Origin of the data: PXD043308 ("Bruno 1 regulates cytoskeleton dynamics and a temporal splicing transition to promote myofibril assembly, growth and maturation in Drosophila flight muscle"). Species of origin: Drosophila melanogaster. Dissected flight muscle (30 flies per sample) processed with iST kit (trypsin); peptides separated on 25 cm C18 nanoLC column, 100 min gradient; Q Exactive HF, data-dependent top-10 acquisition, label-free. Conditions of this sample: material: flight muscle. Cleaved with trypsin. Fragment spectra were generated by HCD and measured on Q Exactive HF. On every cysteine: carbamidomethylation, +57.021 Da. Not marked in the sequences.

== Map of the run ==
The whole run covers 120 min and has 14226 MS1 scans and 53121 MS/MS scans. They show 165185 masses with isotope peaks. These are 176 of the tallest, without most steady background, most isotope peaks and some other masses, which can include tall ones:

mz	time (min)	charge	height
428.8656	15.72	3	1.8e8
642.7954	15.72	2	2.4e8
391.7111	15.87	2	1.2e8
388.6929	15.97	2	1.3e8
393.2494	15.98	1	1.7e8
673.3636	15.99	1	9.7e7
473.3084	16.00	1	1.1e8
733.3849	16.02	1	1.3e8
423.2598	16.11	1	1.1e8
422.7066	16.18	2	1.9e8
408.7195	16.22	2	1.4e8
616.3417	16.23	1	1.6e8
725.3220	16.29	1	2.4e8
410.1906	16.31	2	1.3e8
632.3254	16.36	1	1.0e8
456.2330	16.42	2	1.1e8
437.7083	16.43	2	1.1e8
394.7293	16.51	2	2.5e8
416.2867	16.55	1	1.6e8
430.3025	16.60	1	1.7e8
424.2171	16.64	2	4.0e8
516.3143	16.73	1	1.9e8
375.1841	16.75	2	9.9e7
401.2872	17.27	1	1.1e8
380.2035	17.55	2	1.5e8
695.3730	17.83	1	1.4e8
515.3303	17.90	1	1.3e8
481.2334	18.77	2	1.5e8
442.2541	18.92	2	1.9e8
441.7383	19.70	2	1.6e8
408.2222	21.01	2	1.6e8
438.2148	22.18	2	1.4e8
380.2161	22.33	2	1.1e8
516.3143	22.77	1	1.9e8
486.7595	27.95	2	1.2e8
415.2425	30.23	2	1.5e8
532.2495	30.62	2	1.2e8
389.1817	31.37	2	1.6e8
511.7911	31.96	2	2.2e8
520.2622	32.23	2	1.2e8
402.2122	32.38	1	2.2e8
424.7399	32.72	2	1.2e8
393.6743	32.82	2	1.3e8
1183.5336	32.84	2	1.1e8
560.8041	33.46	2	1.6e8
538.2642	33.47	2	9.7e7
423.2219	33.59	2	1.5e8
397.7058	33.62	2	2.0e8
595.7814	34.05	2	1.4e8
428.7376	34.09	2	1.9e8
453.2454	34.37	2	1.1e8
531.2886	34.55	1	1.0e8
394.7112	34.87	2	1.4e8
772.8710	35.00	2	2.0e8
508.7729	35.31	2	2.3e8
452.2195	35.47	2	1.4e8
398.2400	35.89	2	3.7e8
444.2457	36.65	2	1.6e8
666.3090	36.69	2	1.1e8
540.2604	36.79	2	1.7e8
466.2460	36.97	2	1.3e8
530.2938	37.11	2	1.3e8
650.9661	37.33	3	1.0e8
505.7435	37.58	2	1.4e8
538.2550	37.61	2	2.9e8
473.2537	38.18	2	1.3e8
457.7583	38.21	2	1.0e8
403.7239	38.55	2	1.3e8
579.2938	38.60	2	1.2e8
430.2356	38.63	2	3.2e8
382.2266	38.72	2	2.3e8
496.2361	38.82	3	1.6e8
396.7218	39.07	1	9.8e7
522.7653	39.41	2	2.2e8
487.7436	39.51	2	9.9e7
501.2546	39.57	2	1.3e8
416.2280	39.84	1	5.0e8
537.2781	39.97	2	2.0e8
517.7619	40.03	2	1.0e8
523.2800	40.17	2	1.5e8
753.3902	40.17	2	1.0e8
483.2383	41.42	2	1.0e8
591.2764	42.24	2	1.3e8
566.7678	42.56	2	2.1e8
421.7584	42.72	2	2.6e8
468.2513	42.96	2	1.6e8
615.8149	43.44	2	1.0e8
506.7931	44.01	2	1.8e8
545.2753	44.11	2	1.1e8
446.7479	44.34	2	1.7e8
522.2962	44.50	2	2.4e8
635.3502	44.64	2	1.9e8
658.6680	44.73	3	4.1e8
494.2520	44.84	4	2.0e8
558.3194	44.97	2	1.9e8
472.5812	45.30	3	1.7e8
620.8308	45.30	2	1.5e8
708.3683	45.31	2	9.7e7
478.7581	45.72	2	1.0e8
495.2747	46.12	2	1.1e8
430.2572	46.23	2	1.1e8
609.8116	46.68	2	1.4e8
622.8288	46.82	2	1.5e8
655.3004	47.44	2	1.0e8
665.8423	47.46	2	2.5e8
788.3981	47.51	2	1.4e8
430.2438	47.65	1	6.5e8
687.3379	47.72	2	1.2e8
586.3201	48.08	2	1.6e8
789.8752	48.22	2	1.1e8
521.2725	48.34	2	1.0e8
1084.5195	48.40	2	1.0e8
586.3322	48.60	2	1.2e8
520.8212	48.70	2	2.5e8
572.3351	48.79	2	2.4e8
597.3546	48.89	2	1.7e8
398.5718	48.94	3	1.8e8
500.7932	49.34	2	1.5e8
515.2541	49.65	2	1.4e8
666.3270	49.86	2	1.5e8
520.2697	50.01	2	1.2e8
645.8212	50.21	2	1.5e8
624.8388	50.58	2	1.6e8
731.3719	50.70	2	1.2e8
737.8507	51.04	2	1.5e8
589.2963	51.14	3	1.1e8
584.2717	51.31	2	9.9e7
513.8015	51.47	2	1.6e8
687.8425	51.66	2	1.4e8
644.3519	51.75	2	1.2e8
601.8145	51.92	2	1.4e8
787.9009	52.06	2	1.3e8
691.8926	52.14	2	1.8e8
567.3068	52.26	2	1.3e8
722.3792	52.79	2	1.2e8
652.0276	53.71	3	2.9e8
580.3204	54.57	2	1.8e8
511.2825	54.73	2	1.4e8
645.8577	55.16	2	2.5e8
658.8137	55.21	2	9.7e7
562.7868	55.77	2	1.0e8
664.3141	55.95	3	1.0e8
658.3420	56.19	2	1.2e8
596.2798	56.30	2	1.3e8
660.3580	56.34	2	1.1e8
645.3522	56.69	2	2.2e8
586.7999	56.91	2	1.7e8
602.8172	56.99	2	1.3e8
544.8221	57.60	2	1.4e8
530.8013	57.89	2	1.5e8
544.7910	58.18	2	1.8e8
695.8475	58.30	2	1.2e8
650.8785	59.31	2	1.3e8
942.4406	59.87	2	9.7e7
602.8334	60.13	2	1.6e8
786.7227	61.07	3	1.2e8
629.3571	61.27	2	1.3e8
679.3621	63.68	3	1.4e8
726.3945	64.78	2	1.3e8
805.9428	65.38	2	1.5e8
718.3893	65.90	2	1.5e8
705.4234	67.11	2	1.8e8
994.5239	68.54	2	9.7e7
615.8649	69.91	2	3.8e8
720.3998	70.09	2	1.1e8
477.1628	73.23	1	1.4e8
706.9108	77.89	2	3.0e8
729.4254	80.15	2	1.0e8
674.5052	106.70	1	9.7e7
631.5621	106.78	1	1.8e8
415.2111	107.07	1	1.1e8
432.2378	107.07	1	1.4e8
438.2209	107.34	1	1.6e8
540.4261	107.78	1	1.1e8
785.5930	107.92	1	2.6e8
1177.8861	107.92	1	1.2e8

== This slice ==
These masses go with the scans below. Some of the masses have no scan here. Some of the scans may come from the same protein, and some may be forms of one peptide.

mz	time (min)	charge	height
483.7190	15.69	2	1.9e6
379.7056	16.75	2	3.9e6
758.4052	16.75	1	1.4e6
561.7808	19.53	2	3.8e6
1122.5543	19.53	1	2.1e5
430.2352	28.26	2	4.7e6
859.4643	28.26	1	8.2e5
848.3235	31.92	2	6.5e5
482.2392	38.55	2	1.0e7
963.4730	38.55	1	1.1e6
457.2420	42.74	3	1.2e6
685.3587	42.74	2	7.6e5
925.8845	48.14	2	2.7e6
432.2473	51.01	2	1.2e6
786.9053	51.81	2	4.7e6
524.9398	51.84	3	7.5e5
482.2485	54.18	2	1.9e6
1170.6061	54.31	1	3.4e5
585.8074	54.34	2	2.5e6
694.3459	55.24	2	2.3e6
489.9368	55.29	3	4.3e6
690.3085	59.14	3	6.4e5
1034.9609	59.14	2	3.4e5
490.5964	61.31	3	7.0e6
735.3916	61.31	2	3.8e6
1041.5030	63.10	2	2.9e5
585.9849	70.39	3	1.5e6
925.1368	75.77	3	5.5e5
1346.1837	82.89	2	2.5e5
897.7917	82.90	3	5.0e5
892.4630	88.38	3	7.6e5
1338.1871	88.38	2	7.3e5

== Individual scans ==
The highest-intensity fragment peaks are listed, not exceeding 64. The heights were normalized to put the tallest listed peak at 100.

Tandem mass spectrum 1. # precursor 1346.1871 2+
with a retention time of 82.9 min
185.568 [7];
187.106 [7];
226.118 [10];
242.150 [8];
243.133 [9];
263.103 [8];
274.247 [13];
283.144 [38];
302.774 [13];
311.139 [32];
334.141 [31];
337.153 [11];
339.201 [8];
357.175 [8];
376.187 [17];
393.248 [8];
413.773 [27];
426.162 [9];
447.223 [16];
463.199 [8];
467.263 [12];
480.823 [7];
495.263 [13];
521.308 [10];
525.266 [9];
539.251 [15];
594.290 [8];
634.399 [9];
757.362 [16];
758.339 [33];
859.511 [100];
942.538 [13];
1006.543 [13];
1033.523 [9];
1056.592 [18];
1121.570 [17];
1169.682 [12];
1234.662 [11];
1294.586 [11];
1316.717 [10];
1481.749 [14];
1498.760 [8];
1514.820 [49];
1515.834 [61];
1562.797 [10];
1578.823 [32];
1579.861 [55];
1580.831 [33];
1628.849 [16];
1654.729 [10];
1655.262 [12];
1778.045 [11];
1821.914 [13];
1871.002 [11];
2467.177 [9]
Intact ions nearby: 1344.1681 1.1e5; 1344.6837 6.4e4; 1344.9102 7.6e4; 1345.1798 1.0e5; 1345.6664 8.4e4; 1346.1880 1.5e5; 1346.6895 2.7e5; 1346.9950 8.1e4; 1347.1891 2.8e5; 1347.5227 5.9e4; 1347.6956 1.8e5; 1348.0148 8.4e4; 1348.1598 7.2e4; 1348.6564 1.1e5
Best candidate: YFIDFALENPTFLNM[+15.9949]PQLQFVK (confidence 0.90)
Protein: Hsc70-interacting protein 2 (HIP-R, Q86DS1)
Explained peaks: 283.144 a2+ | 311.139 b2+ | 334.141 DFA internal | 339.201 PQL internal | 357.175 LEN internal | 376.187 FID internal | 393.248 y3+ | 447.223 IDFA internal | 467.263 PQLQ internal | 521.308 y4+ | 539.251 b4+ | 634.399 y5+ | 757.362 b6+ | 859.511 y7+ | 942.538 y8-CH4SO+ | 1006.543 y8+ | 1056.592 y9-CH4SO+ | 1294.586 b11-NH3+ | 1578.823 y13+ | 1821.914 y15+ | 1871.002 y16-CH4SO+

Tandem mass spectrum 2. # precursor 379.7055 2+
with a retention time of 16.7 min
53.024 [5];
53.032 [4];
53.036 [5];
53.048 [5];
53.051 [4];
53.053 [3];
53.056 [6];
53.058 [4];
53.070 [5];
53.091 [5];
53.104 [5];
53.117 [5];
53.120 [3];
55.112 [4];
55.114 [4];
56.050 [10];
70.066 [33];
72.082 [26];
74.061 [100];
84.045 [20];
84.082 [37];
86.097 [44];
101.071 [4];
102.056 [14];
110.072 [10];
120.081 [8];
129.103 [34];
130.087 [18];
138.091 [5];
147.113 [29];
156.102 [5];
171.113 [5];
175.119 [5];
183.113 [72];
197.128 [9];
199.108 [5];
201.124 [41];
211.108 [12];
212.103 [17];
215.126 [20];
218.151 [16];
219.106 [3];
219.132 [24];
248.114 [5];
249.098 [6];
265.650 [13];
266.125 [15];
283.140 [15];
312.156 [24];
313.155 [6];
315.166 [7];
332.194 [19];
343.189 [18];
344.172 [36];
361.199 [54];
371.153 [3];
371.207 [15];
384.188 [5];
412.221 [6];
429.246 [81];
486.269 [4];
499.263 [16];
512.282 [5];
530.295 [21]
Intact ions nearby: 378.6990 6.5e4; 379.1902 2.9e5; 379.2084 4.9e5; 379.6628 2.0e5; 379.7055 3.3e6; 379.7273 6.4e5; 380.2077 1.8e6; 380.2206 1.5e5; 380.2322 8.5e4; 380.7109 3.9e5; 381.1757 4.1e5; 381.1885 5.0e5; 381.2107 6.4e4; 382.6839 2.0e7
Best candidate: EVTPNAK (confidence 0.99)
Protein: Hsc70-interacting protein 2 (HIP-R, Q86DS1)
Explained peaks: 70.066 immonium P | 72.082 immonium V | 74.061 immonium T | 84.045 immonium E-H2O | 84.082 immonium K-NH3 | 102.056 a1+ | 129.103 y1-H2O+ | 130.087 y1-NH3+ | 147.113 y1+ | 201.124 a2+ | 211.108 b2-H2O+ | 215.126 y4++ | 218.151 y2+ | 265.650 y5++ | 283.140 PNA internal | 312.156 b3-H2O+ | 315.166 y3-NH3+ | 332.194 y3+ | 384.188 TPNA internal | 412.221 y4-NH3+ | 429.246 y4+ | 512.282 y5-H2O+ | 530.295 y5+

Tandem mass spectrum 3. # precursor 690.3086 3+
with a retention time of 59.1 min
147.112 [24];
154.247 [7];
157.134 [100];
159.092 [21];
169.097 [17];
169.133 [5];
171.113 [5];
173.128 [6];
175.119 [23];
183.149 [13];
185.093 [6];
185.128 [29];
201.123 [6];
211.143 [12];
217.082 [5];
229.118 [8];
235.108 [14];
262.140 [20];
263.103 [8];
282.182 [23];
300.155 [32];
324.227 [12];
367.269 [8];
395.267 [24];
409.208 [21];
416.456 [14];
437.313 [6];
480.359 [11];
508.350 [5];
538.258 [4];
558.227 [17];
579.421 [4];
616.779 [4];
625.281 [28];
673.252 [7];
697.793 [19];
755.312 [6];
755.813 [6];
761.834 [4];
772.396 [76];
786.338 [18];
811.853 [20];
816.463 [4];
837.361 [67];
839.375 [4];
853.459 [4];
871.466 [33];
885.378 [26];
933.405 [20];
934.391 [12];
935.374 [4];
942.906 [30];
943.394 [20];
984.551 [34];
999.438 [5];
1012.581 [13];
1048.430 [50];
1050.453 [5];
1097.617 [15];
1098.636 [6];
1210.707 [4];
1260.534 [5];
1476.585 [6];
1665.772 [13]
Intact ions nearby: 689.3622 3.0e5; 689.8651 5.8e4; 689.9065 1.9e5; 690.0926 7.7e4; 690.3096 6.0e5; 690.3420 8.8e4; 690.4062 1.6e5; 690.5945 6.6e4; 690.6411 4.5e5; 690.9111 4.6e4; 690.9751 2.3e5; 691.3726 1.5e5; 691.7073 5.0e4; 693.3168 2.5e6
Best candidate: ALDFLDNRDGDPDSEFDK (confidence 0.99)
Protein: peptidylprolyl isomerase (zda, Q7K3D4)
Explained peaks: 147.112 y1+ | 157.134 a2+ | 185.128 b2+ | 201.123 LD-CO internal | 217.082 SE internal | 229.118 LD internal | 235.108 DF-CO internal | 262.140 y2+ | 263.103 DF internal | 300.155 b3+ | 409.208 y3+ | 538.258 y4+ | 616.779 b11++ | 625.281 y5+ | 697.793 y12++ | 755.312 y13++ | 755.813 y13++ isotope | 811.853 y14++ | 837.361 y7+ | 885.378 y15++ | 934.391 y8-H2O+ | 935.374 y8-NH3+ | 942.906 y16++ | 999.438 y17++

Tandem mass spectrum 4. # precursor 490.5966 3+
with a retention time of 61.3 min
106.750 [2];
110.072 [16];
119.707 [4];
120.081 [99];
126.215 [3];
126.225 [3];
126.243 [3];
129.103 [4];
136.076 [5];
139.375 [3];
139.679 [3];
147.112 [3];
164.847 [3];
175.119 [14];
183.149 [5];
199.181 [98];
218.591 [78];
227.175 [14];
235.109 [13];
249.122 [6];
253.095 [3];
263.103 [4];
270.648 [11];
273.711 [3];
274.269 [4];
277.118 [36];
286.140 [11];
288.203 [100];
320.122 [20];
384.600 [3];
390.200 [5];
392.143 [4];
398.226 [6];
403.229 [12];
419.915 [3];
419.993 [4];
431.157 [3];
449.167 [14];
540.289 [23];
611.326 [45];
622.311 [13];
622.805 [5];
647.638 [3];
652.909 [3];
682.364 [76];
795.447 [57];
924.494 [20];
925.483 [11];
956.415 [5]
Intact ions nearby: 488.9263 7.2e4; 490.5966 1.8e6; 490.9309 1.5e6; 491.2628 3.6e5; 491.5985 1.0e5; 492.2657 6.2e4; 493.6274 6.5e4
Best candidate: LLGDFELAAHDLR (confidence 0.99)
Protein: Hsc70-interacting protein 2 (HIP-R, Q86DS1)
Explained peaks: 110.072 immonium H | 120.081 immonium F | 175.119 y1+ | 199.181 a2+ | 227.175 b2+ | 235.109 DF-CO internal | 249.122 FE-CO internal | 253.095 HD internal | 263.103 DF internal | 270.648 y4++ | 277.118 FE internal | 286.140 LGD internal | 288.203 y2+ | 320.122 GDF internal | 390.200 FEL internal | 392.143 DFE internal | 398.226 y7++ | 403.229 y3+ | 449.167 GDFE internal | 540.289 y4+ | 611.326 y5+ | 622.311 y11++ | 682.364 y6+ | 795.447 y7+ | 924.494 y8+

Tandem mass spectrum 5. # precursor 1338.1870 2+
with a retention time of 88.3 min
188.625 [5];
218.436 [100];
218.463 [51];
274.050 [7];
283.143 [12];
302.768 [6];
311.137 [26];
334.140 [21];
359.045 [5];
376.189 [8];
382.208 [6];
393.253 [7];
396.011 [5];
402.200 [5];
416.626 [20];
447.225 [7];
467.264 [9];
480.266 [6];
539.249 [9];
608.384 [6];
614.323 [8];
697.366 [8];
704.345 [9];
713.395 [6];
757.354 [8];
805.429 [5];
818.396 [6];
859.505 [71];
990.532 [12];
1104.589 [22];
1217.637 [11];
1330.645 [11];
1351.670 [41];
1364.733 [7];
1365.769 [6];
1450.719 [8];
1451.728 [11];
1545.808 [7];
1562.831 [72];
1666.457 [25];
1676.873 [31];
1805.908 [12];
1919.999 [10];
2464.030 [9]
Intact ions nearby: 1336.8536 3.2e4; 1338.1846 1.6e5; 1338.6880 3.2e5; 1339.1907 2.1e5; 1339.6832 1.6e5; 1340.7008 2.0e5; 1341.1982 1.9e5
Relative to scan 1, this peptide measures about 16.00 Da lighter. Shared peaks include scan 1's b2+, b4+, b6+, y3+ and y7+. Shifted by that mass: scan 1's y8+ to 990.532, y13+ to 1562.831, y15+ to 1805.908.
Best candidate: YFIDFALENPTFLNMPQLQFVK (confidence 0.99)
Protein: Hsc70-interacting protein 2 (HIP-R, Q86DS1)
Explained peaks: 283.143 a2+ | 311.137 b2+ | 334.140 DFA internal | 393.253 y3+ | 447.225 IDFA internal | 539.249 b4+ | 614.323 PQLQF internal | 704.345 PTFLNM internal | 713.395 PQLQFV internal | 757.354 b6+ | 859.505 y7+ | 990.532 y8+ | 1104.589 y9+ | 1364.733 y11+ | 1545.808 y13-NH3+ | 1562.831 y13+ | 1676.873 y14+ | 1805.908 y15+

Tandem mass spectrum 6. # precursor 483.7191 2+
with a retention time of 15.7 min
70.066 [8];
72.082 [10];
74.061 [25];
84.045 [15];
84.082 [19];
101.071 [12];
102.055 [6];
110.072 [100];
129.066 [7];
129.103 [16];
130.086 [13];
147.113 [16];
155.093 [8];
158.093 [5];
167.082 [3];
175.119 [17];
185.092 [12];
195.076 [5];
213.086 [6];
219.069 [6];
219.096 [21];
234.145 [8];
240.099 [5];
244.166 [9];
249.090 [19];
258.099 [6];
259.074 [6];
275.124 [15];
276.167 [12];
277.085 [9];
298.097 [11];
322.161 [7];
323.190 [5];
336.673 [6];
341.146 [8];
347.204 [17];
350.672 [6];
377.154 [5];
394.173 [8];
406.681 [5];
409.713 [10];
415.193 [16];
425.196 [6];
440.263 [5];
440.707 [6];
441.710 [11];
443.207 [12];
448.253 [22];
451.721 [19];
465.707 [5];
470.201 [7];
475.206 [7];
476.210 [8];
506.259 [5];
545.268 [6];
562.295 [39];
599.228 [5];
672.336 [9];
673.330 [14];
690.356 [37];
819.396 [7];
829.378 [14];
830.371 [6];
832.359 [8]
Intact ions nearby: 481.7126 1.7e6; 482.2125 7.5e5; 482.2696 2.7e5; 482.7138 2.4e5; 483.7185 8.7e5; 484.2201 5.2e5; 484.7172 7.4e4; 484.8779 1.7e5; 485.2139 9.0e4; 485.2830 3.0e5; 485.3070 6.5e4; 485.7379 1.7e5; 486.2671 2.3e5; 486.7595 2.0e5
Best candidate: M[+15.9949]EQNTATR (confidence 0.99)
Protein: peptidylprolyl isomerase (zda, Q7K3D4)
Explained peaks: 74.061 immonium T | 84.045 immonium E-H2O | 101.071 immonium Q | 102.055 immonium E | 158.093 y1-NH3+ | 175.119 y1+ | 213.086 b2-CH4SO+ | 249.090 a2+ | 259.074 b2-H2O+ | 276.167 y2+ | 277.085 b2+ | 336.673 y6-H2O++ | 341.146 b3-CH4SO+ | 347.204 y3+ | 415.193 QNTA internal | 448.253 y4+ | 451.721 p-CH4SO++ | 475.206 p-NH3++ | 545.268 y5-NH3+ | 562.295 y5+ | 672.336 y6-H2O+ | 673.330 y6-NH3+ | 690.356 y6+ | 819.396 y7+

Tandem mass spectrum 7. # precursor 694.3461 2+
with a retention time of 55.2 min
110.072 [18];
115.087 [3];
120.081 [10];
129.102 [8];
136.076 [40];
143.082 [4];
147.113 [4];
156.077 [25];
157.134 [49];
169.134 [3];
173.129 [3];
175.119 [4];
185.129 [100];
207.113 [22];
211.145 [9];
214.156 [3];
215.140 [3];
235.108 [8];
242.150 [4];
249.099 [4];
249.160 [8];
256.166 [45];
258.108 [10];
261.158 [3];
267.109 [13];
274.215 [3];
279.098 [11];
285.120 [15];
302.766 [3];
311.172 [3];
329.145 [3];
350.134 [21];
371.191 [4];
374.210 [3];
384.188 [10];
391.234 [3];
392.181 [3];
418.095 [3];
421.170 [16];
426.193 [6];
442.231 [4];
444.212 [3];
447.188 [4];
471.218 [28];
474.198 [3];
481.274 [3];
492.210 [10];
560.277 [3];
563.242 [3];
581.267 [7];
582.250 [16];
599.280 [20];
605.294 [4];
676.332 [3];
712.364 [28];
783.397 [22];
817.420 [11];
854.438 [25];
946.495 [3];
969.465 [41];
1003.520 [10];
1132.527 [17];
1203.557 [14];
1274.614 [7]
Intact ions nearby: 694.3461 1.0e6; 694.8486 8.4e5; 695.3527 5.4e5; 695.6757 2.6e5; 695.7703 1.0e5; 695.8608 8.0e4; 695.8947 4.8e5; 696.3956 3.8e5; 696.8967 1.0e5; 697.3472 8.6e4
Best candidate: IAAYDAALQSVEH (confidence 0.99)
Protein: peptidylprolyl isomerase (zda, Q7K3D4)
Explained peaks: 110.072 immonium H | 115.087 AA-CO internal | 136.076 immonium Y | 143.082 AA internal | 156.077 y1+ | 157.134 a2+ | 185.129 b2+ | 207.113 AY-CO internal | 214.156 LQ-CO internal | 235.108 AY internal | 242.150 LQ internal | 256.166 b3+ | 258.108 DAA internal | 267.109 y2-H2O+ | 279.098 YD internal | 285.120 y2+ | 350.134 AYD internal | 371.191 DAAL internal | 384.188 y3+ | 421.170 AAYD internal | 444.212 QSVE internal | 471.218 y4+ | 581.267 y5-H2O+ | 582.250 y5-NH3+ | 599.280 y5+ | 605.294 b6+ | 676.332 b7+ | 712.364 y6+ | 783.397 y7+ | 854.438 y8+ | 969.465 y9+ | 1132.527 y10+ | 1203.557 y11+ | 1274.614 y12+

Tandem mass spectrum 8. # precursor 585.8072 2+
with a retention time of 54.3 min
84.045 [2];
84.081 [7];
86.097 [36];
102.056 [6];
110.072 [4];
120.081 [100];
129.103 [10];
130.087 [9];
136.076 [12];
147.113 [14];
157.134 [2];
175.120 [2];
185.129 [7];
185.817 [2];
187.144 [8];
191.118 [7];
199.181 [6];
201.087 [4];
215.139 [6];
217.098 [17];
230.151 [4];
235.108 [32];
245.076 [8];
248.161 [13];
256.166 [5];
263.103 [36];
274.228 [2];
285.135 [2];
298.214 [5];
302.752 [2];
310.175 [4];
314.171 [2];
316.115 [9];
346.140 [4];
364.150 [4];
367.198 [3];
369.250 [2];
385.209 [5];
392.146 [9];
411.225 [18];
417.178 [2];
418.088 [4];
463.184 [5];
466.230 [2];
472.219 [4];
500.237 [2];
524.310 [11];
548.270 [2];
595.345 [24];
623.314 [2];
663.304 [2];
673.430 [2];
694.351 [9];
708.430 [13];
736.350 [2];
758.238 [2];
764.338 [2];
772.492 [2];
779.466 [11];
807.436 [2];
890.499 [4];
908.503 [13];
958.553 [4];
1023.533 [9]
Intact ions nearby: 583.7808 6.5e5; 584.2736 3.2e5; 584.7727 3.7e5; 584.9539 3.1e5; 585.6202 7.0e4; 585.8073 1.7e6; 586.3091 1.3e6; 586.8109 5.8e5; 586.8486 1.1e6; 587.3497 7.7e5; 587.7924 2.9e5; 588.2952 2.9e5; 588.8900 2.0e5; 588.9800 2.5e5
Best candidate: FDEAIALYTK (confidence 0.99)
Protein: Hsc70-interacting protein 2 (HIP-R, Q86DS1)
Explained peaks: 84.045 immonium E-H2O | 84.081 immonium K-NH3 | 86.097 immonium L/I | 102.056 immonium E | 120.081 immonium F | 129.103 y1-H2O+ | 130.087 y1-NH3+ | 136.076 immonium Y | 147.113 y1+ | 157.134 AI-CO internal | 185.129 AI internal | 201.087 EA internal | 230.151 y2-H2O+ | 235.108 a2+ | 245.076 DE internal | 248.161 y2+ | 256.166 AIA internal | 263.103 b2+ | 298.214 IAL internal | 314.171 EAI internal | 316.115 DEA internal | 364.150 a3+ | 369.250 AIAL internal | 385.209 EAIA internal | 392.146 b3+ | 411.225 y3+ | 463.184 b4+ | 524.310 y4+ | 595.345 y5+ | 708.430 y6+ | 779.466 y7+ | 890.499 y8-H2O+ | 908.503 y8+ | 1023.533 y9+

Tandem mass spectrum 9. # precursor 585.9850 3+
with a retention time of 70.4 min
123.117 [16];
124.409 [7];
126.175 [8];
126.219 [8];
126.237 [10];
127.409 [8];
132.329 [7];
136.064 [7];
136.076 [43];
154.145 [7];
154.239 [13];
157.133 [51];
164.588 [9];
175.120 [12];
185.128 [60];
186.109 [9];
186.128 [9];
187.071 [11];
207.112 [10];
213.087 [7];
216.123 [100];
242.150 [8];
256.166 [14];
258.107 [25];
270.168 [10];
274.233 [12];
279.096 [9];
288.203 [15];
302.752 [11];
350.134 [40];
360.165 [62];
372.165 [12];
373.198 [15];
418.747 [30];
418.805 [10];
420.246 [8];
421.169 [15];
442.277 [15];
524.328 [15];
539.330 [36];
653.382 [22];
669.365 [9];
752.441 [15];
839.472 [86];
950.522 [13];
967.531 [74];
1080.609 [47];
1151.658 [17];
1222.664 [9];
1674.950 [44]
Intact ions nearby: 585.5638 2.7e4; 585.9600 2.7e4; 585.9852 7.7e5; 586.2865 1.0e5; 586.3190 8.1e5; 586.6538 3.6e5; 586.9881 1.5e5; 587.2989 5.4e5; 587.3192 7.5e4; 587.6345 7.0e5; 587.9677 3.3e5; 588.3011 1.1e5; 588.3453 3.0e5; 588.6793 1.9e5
Compared with scan 7, the neutral mass is about 368.26 Da heavier. Shared peaks include scan 7's b2+ and b3+. Shifted by that mass: scan 7's y1+ to 524.328 (y4+ here), y2+ to 653.382 (y5+ here), y3+ to 752.441 (y6+ here), y4+ to 839.472 (y7+ here), y5+ to 967.531 (y8+ here).
Best candidate: IAAYDAALQSVEHVLR (confidence 0.99)
Protein: peptidylprolyl isomerase (zda, Q7K3D4)
Explained peaks: 136.076 immonium Y | 157.133 a2+ | 175.120 y1+ | 185.128 b2+ | 187.071 DA internal | 242.150 LQ internal | 256.166 b3+ | 258.107 DAA internal | 279.096 YD internal | 288.203 y2+ | 350.134 AYD internal | 420.246 y7++ | 421.169 AAYD internal | 524.328 y4+ | 653.382 y5+ | 669.365 y12++ | 752.441 y6+ | 839.472 y7+ | 950.522 y8-NH3+ | 967.531 y8+ | 1080.609 y9+ | 1151.658 y10+

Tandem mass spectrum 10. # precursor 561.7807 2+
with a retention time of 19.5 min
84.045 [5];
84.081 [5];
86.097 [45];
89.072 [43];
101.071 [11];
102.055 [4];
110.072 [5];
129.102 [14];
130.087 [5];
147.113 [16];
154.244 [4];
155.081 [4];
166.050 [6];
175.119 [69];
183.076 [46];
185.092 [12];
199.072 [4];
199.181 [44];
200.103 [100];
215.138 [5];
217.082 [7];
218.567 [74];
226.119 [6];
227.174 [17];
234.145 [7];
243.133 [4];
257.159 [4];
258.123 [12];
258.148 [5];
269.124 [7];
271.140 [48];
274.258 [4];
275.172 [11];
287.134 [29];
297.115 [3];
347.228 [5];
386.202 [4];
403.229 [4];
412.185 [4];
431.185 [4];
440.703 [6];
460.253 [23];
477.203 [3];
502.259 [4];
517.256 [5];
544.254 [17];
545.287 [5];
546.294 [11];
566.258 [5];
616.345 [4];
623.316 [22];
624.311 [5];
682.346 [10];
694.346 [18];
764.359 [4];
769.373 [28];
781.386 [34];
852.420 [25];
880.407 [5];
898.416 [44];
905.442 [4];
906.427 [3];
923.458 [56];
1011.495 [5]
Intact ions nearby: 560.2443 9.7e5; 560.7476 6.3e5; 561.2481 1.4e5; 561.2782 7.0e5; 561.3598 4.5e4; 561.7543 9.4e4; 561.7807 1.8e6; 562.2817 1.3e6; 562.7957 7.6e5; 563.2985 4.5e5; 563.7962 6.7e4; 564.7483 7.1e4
Best candidate: AQAASAYGQQK (confidence 0.99)
Protein: Hsc70-interacting protein 2 (HIP-R, Q86DS1)
Explained peaks: 84.045 immonium Q-NH3 | 84.081 immonium K-NH3 | 101.071 immonium Q | 129.102 y1-H2O+ | 130.087 y1-NH3+ | 147.113 y1+ | 183.076 b2-NH3+ | 200.103 b2+ | 257.159 y2-H2O+ | 258.148 y2-NH3+ | 271.140 b3+ | 275.172 y2+ | 386.202 y3-NH3+ | 403.229 y3+ | 412.185 b5-NH3+ | 460.253 y4+ | 517.256 y10-H2O++ | 623.316 y5+ | 694.346 y6+ | 764.359 y7-NH3+ | 781.386 y7+ | 852.420 y8+ | 905.442 y9-H2O+ | 906.427 y9-NH3+ | 923.458 y9+

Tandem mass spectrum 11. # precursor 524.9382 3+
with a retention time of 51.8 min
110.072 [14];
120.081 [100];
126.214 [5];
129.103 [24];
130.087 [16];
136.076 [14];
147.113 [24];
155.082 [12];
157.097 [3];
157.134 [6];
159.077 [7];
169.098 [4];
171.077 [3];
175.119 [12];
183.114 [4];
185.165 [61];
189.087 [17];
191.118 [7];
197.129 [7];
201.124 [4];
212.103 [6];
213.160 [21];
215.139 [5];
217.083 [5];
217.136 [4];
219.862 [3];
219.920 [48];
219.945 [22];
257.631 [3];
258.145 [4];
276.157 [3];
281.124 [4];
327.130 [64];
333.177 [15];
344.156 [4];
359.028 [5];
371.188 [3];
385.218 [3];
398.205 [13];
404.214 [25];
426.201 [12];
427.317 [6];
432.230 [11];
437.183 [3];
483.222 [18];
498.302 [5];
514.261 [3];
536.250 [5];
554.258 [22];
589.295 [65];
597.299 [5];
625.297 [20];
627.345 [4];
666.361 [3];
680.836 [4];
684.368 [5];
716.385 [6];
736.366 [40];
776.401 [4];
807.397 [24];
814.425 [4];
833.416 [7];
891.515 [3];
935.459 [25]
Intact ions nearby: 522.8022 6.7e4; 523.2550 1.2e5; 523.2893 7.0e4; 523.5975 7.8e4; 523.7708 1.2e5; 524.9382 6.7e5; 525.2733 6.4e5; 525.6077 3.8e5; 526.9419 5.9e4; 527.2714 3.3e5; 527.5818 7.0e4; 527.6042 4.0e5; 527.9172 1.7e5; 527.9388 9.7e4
Best candidate: IVPGGDVGAAFGQAGEK (confidence 0.99)
Protein: Hsc70-interacting protein 2 (HIP-R, Q86DS1)
Explained peaks: 120.081 immonium F | 129.103 y1-H2O+ | 130.087 y1-NH3+ | 147.113 y1+ | 155.082 PG internal | 157.097 VG internal | 185.165 a2+ | 197.129 VP internal | 212.103 PGG internal | 213.160 b2+ | 257.631 y5-H2O++ | 258.145 y2-H2O+ | 276.157 y2+ | 327.130 PGGD internal | 333.177 y3+ | 404.214 y4+ | 426.201 PGGDV internal | 483.222 PGGDVG internal | 514.261 y5-H2O+ | 589.295 y6+ | 680.836 y15++ | 736.366 y7+ | 807.397 y8+ | 935.459 y10+

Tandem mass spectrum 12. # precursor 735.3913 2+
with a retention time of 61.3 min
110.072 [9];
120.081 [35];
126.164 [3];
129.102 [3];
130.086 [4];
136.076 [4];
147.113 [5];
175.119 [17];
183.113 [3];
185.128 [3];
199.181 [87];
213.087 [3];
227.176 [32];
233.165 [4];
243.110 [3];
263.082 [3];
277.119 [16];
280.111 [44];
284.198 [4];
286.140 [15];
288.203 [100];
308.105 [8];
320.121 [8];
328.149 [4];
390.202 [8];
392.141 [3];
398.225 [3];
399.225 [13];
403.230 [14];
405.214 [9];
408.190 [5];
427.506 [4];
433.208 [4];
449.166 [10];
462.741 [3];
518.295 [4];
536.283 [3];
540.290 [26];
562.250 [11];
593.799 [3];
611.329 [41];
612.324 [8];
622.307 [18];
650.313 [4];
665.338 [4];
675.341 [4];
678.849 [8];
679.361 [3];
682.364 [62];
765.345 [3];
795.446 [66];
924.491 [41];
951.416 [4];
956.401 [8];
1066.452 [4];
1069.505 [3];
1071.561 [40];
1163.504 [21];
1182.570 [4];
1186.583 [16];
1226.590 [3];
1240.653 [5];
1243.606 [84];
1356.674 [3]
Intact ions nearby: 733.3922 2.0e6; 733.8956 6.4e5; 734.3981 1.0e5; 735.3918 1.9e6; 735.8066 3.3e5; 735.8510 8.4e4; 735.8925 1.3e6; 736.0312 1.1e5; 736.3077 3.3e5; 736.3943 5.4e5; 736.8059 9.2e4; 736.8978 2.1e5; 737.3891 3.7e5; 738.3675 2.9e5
The same neutral mass as scan 4, in a different charge state and at about the same time. Recurring here: that scan's y3+, y4+, y5+, y6+, y7+, y7++, y8+ and y11++.
Best candidate: LLGDFELAAHDLR (confidence 0.99)
Protein: Hsc70-interacting protein 2 (HIP-R, Q86DS1)
Explained peaks: 110.072 immonium H | 120.081 immonium F | 175.119 y1+ | 185.128 LA internal | 199.181 a2+ | 227.176 b2+ | 277.119 FE internal | 284.198 b3+ | 286.140 LGD internal | 288.203 y2+ | 320.121 GDF internal | 390.202 FEL internal | 398.225 y7++ | 399.225 b4+ | 403.230 y3+ | 433.208 LGDF internal | 449.166 GDFE internal | 536.283 y9++ | 540.290 y4+ | 593.799 y10++ | 611.329 y5+ | 622.307 y11++ | 665.338 y6-NH3+ | 675.341 b6+ | 678.849 y12++ | 682.364 y6+ | 795.446 y7+ | 924.491 y8+ | 1071.561 y9+ | 1182.570 b11+ | 1186.583 y10+ | 1226.590 y11-NH3+ | 1243.606 y11+ | 1356.674 y12+
Probably mixed in: CFPDWDEICTK, charge 2, m/z 735.81; its peaks: 147.113 y1+ | 308.105 b2+ | 408.190 y3+ | 765.345 y6+ | 1066.452 y8+ | 1163.504 y9+

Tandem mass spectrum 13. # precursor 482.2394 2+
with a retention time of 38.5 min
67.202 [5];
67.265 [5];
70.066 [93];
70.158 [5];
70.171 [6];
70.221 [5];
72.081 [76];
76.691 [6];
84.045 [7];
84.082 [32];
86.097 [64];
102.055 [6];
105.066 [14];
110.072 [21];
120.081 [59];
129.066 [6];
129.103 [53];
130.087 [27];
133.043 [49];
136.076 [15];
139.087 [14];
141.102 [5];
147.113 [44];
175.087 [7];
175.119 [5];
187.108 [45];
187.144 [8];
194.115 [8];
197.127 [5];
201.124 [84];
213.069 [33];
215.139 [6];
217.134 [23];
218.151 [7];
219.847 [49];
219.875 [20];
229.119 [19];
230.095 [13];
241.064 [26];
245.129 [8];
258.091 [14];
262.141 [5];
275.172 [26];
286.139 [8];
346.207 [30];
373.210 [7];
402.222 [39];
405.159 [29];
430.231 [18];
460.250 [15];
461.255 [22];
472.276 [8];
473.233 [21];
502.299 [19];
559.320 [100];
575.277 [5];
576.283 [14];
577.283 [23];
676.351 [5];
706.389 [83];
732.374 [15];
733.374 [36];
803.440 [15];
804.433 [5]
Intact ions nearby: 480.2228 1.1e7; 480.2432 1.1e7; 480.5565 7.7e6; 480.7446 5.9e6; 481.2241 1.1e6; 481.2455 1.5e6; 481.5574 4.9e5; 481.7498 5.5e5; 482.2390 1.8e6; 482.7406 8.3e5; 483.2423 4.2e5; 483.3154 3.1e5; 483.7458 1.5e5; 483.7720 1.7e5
Best candidate: CPFGGVAGAK (confidence 0.99)
Protein: Hsc70-interacting protein 2 (HIP-R, Q86DS1)
Explained peaks: 70.066 immonium P | 72.081 immonium V | 84.082 immonium K-NH3 | 120.081 immonium F | 129.066 AG internal | 129.103 y1-H2O+ | 130.087 y1-NH3+ | 133.043 a1+ | 147.113 y1+ | 201.124 y2-NH3+ | 217.134 PF-CO internal | 218.151 y2+ | 230.095 a2+ | 245.129 PF internal | 258.091 b2+ | 275.172 y3+ | 346.207 y4+ | 402.222 y9++ | 405.159 b3+ | 473.233 p-H2O++ | 502.299 y6+ | 559.320 y7+ | 706.389 y8+ | 803.440 y9+

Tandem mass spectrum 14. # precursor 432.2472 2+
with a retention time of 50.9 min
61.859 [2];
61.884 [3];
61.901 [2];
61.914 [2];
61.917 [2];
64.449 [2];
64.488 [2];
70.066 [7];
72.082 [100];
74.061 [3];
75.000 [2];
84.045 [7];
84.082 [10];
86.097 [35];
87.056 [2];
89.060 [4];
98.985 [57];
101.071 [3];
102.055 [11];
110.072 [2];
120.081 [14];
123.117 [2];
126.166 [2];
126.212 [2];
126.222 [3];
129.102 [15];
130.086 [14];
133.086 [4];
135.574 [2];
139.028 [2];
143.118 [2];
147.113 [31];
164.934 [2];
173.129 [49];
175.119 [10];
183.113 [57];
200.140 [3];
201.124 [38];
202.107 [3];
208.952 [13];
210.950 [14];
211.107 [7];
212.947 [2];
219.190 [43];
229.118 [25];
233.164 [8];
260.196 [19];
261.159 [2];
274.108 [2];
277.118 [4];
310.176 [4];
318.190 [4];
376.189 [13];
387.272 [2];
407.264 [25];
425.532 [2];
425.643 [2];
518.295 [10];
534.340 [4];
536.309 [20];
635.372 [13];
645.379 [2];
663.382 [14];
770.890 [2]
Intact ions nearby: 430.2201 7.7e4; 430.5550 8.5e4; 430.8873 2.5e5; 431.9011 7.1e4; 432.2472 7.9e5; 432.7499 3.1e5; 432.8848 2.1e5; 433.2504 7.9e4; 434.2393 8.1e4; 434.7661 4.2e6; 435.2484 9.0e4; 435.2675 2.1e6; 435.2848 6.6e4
Best candidate: EVVEFLK (confidence 0.99)
Protein: ATP-dependent zinc metalloprotease YME1L (YME1L, F3YDF1)
Explained peaks: 72.082 immonium V | 84.045 immonium E-H2O | 84.082 immonium K-NH3 | 86.097 immonium L/I | 102.055 a1+ | 120.081 immonium F | 129.102 y1-H2O+ | 130.086 y1-NH3+ | 147.113 y1+ | 201.124 a2+ | 211.107 b2-H2O+ | 229.118 b2+ | 233.164 FL-CO internal | 260.196 y2+ | 261.159 FL internal | 277.118 EF internal | 310.176 b3-H2O+ | 318.190 y5++ | 376.189 VEF internal | 407.264 y3+ | 518.295 y4-H2O+ | 536.309 y4+ | 635.372 y5+

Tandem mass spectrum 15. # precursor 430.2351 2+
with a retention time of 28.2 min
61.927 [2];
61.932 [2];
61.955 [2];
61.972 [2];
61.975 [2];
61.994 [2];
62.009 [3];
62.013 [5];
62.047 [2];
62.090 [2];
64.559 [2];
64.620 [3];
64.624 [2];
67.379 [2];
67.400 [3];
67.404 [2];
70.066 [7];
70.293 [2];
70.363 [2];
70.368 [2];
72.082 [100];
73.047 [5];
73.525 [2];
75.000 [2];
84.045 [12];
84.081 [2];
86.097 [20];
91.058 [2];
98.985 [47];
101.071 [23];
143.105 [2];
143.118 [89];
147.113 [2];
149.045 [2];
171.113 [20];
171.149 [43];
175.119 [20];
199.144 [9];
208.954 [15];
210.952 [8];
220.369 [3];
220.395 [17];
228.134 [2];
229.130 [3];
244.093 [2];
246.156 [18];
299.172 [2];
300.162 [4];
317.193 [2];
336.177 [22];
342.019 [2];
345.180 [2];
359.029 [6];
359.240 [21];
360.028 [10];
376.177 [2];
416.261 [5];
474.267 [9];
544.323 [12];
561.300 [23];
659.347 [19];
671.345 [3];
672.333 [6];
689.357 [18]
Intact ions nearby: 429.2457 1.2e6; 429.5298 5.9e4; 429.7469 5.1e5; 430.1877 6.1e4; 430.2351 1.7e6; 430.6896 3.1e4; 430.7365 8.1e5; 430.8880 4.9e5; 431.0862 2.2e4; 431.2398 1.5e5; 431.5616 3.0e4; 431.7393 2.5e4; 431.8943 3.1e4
Best candidate: AVQSDLAR (confidence 0.99)
Protein: peptidylprolyl isomerase (zda, Q7K3D4)
Explained peaks: 72.082 immonium V | 84.045 immonium Q-NH3 | 86.097 immonium L/I | 101.071 immonium Q | 143.118 a2+ | 171.113 b2+ | 175.119 y1+ | 228.134 VQ internal | 229.130 y2-NH3+ | 246.156 y2+ | 299.172 b3+ | 336.177 y6-H2O++ | 345.180 y6++ | 359.240 y3+ | 474.267 y4+ | 561.300 y5+ | 671.345 y6-H2O+ | 672.333 y6-NH3+ | 689.357 y6+
Probably mixed in: VVDGAVAAR, charge 2, m/z 429.25; its peaks: 199.144 b2+ | 317.193 y3+ | 416.261 y4+ | 544.323 y6+ | 659.347 y7+

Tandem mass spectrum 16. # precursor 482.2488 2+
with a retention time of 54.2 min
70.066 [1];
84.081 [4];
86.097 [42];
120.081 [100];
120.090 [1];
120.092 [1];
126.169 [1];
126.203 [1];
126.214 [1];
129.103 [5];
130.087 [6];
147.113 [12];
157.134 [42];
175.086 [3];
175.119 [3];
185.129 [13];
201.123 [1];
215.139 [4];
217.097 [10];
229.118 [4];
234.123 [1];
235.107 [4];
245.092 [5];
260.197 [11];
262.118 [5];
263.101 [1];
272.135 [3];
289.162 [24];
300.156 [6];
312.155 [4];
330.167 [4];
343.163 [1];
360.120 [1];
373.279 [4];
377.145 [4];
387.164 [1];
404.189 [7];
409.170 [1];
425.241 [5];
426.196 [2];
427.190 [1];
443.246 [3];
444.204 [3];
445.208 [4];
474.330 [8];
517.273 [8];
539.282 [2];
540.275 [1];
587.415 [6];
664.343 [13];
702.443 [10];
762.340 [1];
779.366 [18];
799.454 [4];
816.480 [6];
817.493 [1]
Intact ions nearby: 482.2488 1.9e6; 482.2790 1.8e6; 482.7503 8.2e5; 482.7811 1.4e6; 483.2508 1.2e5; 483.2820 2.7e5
Best candidate: ALDFLDNR (confidence 0.99)
Protein: peptidylprolyl isomerase (zda, Q7K3D4)
Explained peaks: 86.097 immonium L/I | 120.081 immonium F | 157.134 a2+ | 175.119 y1+ | 185.129 b2+ | 201.123 LD-CO internal | 229.118 LD internal | 235.107 DF-CO internal | 263.101 DF internal | 272.135 y2-NH3+ | 289.162 y2+ | 300.156 b3+ | 343.163 LDN internal | 387.164 y3-NH3+ | 404.189 y3+ | 517.273 y4+ | 664.343 y5+ | 762.340 y6-NH3+ | 779.366 y6+
Probably mixed in: FNDLTLIK, charge 2, m/z 482.28; its peaks: 147.113 y1+ | 260.197 y2+ | 262.118 b2+ | 373.279 y3+ | 377.145 b3+ | 474.330 y4+ | 587.415 y5+ | 702.443 y6+ | 816.480 y7+

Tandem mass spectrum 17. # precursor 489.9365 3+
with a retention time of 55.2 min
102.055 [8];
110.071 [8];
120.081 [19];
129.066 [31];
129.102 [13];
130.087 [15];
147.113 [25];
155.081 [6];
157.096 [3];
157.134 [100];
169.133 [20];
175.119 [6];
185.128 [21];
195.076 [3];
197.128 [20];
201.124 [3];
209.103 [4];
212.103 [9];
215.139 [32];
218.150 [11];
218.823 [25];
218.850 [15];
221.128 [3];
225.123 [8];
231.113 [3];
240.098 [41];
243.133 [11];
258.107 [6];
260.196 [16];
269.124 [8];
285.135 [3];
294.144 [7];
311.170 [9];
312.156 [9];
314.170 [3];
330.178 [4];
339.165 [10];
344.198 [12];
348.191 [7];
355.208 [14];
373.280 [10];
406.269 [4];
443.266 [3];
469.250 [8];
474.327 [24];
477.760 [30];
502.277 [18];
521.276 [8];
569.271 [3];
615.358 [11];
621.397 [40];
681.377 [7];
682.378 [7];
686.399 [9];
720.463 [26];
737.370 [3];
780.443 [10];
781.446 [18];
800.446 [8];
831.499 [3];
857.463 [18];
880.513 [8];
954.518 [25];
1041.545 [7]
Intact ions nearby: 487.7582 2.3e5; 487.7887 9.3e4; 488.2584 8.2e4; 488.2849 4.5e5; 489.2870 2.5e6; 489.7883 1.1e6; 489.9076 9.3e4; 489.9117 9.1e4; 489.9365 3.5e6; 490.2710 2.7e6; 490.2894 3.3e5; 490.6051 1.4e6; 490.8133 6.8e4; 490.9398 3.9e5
Best candidate: AIELSPGNALFHAK (confidence 0.99)
Protein: Hsc70-interacting protein 2 (HIP-R, Q86DS1)
Explained peaks: 102.055 immonium E | 110.071 immonium H | 120.081 immonium F | 129.102 y1-H2O+ | 130.087 y1-NH3+ | 147.113 y1+ | 155.081 PG internal | 157.134 a2+ | 185.128 b2+ | 201.124 y2-NH3+ | 209.103 HA internal | 215.139 IE-CO internal | 218.150 y2+ | 225.123 IE-H2O internal | 243.133 IE internal | 269.124 PGN internal | 285.135 FH internal | 314.170 b3+ | 355.208 y3+ | 469.250 y9-NH3++ | 477.760 y9++ | 502.277 y4+ | 521.276 y10++ | 615.358 y5+ | 686.399 y6+ | 800.446 y7+ | 857.463 y8+ | 954.518 y9+ | 1041.545 y10+

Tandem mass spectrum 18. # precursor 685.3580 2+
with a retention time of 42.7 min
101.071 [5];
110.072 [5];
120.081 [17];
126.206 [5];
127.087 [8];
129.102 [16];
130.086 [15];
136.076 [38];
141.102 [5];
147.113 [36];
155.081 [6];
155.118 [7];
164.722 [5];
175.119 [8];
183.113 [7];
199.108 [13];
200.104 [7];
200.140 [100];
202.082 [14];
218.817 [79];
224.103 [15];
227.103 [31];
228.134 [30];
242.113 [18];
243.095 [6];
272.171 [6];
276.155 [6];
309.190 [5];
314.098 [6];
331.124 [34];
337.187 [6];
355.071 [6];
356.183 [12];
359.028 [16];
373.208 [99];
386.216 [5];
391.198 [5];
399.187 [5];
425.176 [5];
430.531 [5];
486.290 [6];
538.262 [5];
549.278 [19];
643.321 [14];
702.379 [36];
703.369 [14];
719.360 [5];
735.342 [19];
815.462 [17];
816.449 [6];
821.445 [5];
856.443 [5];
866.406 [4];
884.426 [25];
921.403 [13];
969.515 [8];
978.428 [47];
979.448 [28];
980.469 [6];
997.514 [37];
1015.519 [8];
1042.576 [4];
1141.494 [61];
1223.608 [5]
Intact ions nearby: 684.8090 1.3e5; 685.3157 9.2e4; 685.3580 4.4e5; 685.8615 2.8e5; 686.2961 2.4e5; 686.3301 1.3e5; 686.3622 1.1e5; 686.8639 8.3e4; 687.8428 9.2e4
Best candidate: GPSLGHTAYIPEK (confidence 0.99)
Protein: ATP-dependent zinc metalloprotease YME1L (YME1L, F3YDF1)
Explained peaks: 110.072 immonium H | 127.087 a2+ | 129.102 y1-H2O+ | 130.086 y1-NH3+ | 136.076 immonium Y | 147.113 y1+ | 155.081 b2+ | 224.103 b3-H2O+ | 242.113 b3+ | 276.155 y2+ | 337.187 b4-H2O+ | 356.183 y3-NH3+ | 373.208 y3+ | 486.290 y4+ | 549.278 b6+ | 702.379 y6-H2O+ | 703.369 y6-NH3+ | 821.445 y7+ | 884.426 b9+ | 969.515 a10+ | 997.514 b10+ | 1015.519 y9+ | 1223.608 b12+

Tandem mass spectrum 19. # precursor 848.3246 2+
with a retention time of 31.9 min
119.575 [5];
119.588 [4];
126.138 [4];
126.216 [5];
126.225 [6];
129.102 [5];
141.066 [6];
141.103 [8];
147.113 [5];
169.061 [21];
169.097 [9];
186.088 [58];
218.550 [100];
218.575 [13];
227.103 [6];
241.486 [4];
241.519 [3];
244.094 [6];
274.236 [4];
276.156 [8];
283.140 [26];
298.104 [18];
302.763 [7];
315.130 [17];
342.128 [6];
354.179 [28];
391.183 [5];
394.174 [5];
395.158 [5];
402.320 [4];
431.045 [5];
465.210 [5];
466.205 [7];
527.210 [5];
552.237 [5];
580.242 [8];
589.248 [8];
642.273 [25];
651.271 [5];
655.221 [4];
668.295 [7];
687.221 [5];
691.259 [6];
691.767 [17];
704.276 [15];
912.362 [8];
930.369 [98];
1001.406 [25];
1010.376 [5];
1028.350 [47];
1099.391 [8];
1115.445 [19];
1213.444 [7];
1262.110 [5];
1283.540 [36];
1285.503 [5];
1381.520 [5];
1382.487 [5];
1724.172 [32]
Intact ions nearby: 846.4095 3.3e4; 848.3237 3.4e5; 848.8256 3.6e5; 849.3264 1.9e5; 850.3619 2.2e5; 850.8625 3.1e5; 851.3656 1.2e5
Best candidate: ANEPANAPEDS[+79.9663]EDEK (confidence 0.98)
Protein: Hsc70-interacting protein 2 (HIP-R, Q86DS1)
Explained peaks: 129.102 y1-H2O+ | 141.103 PA-CO internal | 147.113 y1+ | 169.061 b2-NH3+ | 169.097 PA internal | 186.088 b2+ | 227.103 EP internal | 244.094 NE internal | 276.156 y2+ | 283.140 PAN internal | 298.104 b3-NH3+ | 315.130 b3+ | 342.128 PED internal | 354.179 PANA internal | 391.183 y3+ | 394.174 b4-H2O+ | 395.158 b4-NH3+ | 465.210 b5-H2O+ | 580.242 b6-NH3+ | 589.248 y5-H3PO4+ | 642.273 y12-H3PO4++ | 651.271 b7-NH3+ | 668.295 b7+ | 687.221 y5+ | 691.259 y12++ | 704.276 y6-H3PO4+ | 930.369 y8-H3PO4+ | 1001.406 y9-H3PO4+ | 1028.350 y8+ | 1099.391 y9+ | 1115.445 y10-H3PO4+ | 1213.444 y10+ | 1283.540 y12-H3PO4+ | 1381.520 y12+

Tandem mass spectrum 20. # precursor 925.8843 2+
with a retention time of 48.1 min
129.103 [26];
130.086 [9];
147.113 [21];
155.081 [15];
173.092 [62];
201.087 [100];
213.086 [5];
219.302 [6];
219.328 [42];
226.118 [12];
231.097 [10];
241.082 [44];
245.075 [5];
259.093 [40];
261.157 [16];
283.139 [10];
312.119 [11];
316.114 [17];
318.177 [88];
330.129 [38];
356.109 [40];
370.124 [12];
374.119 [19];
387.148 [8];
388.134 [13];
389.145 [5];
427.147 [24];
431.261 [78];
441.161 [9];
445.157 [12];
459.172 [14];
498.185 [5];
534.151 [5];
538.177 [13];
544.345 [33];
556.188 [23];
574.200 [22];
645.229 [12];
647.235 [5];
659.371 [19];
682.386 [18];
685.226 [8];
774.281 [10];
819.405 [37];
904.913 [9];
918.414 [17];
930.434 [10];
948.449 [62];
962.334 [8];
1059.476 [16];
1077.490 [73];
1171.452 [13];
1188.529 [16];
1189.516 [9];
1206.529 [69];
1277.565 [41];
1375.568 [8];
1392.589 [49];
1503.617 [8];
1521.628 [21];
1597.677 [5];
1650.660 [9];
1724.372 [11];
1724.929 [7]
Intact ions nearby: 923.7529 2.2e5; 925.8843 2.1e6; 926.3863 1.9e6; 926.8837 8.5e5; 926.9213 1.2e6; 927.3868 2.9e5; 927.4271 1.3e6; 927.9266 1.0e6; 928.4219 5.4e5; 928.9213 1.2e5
Best candidate: AEEEDAEEECDILGNK (confidence 0.99)
Protein: peptidylprolyl isomerase (zda, Q7K3D4)
Explained peaks: 129.103 y1-H2O+ | 130.086 y1-NH3+ | 147.113 y1+ | 173.092 a2+ | 201.087 b2+ | 231.097 EE-CO internal | 241.082 EE-H2O internal | 245.075 ED internal | 259.093 EE internal | 261.157 y2+ | 312.119 b3-H2O+ | 316.114 EDA internal | 318.177 y3+ | 330.129 b3+ | 356.109 EED-H2O internal | 370.124 EEE-H2O internal | 374.119 EED internal | 388.134 EEE internal | 431.261 y4+ | 441.161 b4-H2O+ | 445.157 EEDA internal | 459.172 b4+ | 534.151 EECD internal | 544.345 y5+ | 556.188 b5-H2O+ | 574.200 b5+ | 645.229 b6+ | 659.371 y6+ | 774.281 b7+ | 819.405 y7+ | 930.434 y8-H2O+ | 948.449 y8+ | 1059.476 y9-H2O+ | 1077.490 y9+ | 1188.529 y10-H2O+ | 1189.516 y10-NH3+ | 1206.529 y10+ | 1277.565 y11+ | 1375.568 y12-NH3+ | 1392.589 y12+ | 1503.617 y13-H2O+ | 1521.628 y13+ | 1650.660 y14+

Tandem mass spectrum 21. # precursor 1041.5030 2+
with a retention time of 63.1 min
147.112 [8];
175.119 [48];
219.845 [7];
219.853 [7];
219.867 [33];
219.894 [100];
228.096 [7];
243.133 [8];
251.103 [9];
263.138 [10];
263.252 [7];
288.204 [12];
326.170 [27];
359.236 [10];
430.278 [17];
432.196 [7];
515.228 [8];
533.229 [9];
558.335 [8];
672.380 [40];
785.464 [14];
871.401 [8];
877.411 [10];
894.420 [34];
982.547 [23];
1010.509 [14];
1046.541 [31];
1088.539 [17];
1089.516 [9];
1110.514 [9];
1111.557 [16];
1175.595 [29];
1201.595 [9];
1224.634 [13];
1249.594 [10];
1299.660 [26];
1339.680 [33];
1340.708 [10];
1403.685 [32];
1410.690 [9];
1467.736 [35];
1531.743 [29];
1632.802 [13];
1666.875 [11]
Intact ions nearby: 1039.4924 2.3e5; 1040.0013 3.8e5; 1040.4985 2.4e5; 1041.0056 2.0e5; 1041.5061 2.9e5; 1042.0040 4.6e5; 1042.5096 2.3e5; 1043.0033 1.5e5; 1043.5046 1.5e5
Best candidate: GTSGFTGADLENM[+15.9949]INQAALR (confidence 0.99)
Protein: ATP-dependent zinc metalloprotease YME1L (YME1L, F3YDF1)
Explained peaks: 175.119 y1+ | 228.096 b3-H2O+ | 288.204 y2+ | 359.236 y3+ | 430.278 y4+ | 533.229 b6-H2O+ | 558.335 y5+ | 672.380 y6+ | 785.464 y7+ | 982.547 y9-CH4SO+ | 1046.541 y9+ | 1175.595 y10+ | 1403.685 y12+ | 1531.743 y14+ | 1632.802 y15+

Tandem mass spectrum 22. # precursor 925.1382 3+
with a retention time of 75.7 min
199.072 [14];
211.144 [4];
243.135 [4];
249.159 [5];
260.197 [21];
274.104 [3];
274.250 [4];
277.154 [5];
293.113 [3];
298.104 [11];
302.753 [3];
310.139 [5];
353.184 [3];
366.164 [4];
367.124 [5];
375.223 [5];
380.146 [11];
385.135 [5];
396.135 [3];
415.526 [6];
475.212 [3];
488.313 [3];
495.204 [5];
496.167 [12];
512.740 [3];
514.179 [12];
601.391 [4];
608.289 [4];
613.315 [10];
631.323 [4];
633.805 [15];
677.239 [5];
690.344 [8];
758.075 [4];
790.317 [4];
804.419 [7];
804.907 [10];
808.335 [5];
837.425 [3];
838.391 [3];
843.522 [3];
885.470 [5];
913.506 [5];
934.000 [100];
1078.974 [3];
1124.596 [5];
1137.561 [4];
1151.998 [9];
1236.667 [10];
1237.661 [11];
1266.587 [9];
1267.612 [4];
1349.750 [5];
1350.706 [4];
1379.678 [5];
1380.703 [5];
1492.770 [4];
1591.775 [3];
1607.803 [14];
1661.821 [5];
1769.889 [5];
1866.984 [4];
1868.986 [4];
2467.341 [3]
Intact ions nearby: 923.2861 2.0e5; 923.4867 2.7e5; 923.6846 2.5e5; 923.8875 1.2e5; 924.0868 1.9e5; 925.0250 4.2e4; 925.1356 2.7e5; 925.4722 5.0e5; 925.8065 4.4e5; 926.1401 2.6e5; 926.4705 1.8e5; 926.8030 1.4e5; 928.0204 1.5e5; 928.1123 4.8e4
Best candidate: EGESEYLVPPDAHLTYEIELLDIK (confidence 0.90)
Protein: peptidylprolyl isomerase (zda, Q7K3D4)
Explained peaks: 243.135 EI internal | 249.159 YL-CO internal | 260.197 y2+ | 274.104 GES internal | 277.154 YL internal | 293.113 EY internal | 298.104 b3-H2O+ | 310.139 PPD internal | 375.223 y3+ | 380.146 SEY internal | 385.135 b4-H2O+ | 488.313 y4+ | 514.179 b5-H2O+ | 601.391 y5+ | 631.323 PPDAHL internal | 677.239 b6-H2O+ | 790.317 b7-H2O+ | 808.335 b7+ | 843.522 y7+ | 885.470 y15++ | 934.000 y16++ | 1236.667 y10+ | 1237.661 y10+ isotope | 1349.750 y11+ | 1866.984 y16+

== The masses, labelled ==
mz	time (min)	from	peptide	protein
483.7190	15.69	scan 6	M[+15.9949]EQNTATR	zda
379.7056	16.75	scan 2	EVTPNAK	HIP-R
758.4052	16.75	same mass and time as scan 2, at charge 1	EVTPNAK	HIP-R
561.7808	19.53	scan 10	AQAASAYGQQK	HIP-R
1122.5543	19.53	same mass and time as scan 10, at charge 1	AQAASAYGQQK	HIP-R
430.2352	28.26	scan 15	AVQSDLAR	zda
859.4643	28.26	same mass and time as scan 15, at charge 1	AVQSDLAR	zda
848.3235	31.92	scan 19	ANEPANAPEDS[+79.9663]EDEK	HIP-R
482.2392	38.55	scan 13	CPFGGVAGAK	HIP-R
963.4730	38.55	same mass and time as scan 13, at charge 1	CPFGGVAGAK	HIP-R
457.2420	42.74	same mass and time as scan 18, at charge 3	GPSLGHTAYIPEK	YME1L
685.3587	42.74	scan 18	GPSLGHTAYIPEK	YME1L
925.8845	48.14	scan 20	AEEEDAEEECDILGNK	zda
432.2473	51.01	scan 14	EVVEFLK	YME1L
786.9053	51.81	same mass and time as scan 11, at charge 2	IVPGGDVGAAFGQAGEK	HIP-R
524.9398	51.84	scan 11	IVPGGDVGAAFGQAGEK	HIP-R
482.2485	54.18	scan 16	ALDFLDNR	zda
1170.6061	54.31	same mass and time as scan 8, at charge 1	FDEAIALYTK	HIP-R
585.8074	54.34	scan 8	FDEAIALYTK	HIP-R
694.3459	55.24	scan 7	IAAYDAALQSVEH	zda
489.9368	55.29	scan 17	AIELSPGNALFHAK	HIP-R
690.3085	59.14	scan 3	ALDFLDNRDGDPDSEFDK	zda
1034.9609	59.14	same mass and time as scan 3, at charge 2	ALDFLDNRDGDPDSEFDK	zda
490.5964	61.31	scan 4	LLGDFELAAHDLR	HIP-R
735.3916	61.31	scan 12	LLGDFELAAHDLR	HIP-R
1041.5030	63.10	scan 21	GTSGFTGADLENM[+15.9949]INQAALR	YME1L
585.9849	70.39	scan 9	IAAYDAALQSVEHVLR	zda
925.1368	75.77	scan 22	EGESEYLVPPDAHLTYEIELLDIK	zda
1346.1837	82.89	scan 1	YFIDFALENPTFLNM[+15.9949]PQLQFVK	HIP-R
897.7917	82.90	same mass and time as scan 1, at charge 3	YFIDFALENPTFLNM[+15.9949]PQLQFVK	HIP-R
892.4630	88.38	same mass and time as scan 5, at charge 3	YFIDFALENPTFLNMPQLQFVK	HIP-R
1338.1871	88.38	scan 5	YFIDFALENPTFLNMPQLQFVK	HIP-R

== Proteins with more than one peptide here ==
- Scans 1, 2, 4, 5, 8, 10, 11, 12, 13, 17 and 19: 9 peptides of Hsc70-interacting protein 2 (HIP-R, Q86DS1). These scans cover residues 15-36, 60-84, 131-165, 206-218, 235-241 and 339-355 of its 377 residues.
- Scans 3, 6, 7, 9, 15, 16, 20 and 22: 8 peptides of peptidylprolyl isomerase (zda, Q7K3D4). These scans cover residues 49-64, 152-175, 218-235, 266-281, 322-329 and 355-362 of its 397 residues.
- Scans 14, 18 and 21: 3 peptides of ATP-dependent zinc metalloprotease YME1L (YME1L, F3YDF1). These scans cover residues 318-324, 501-520 and 589-601 of its 740 residues.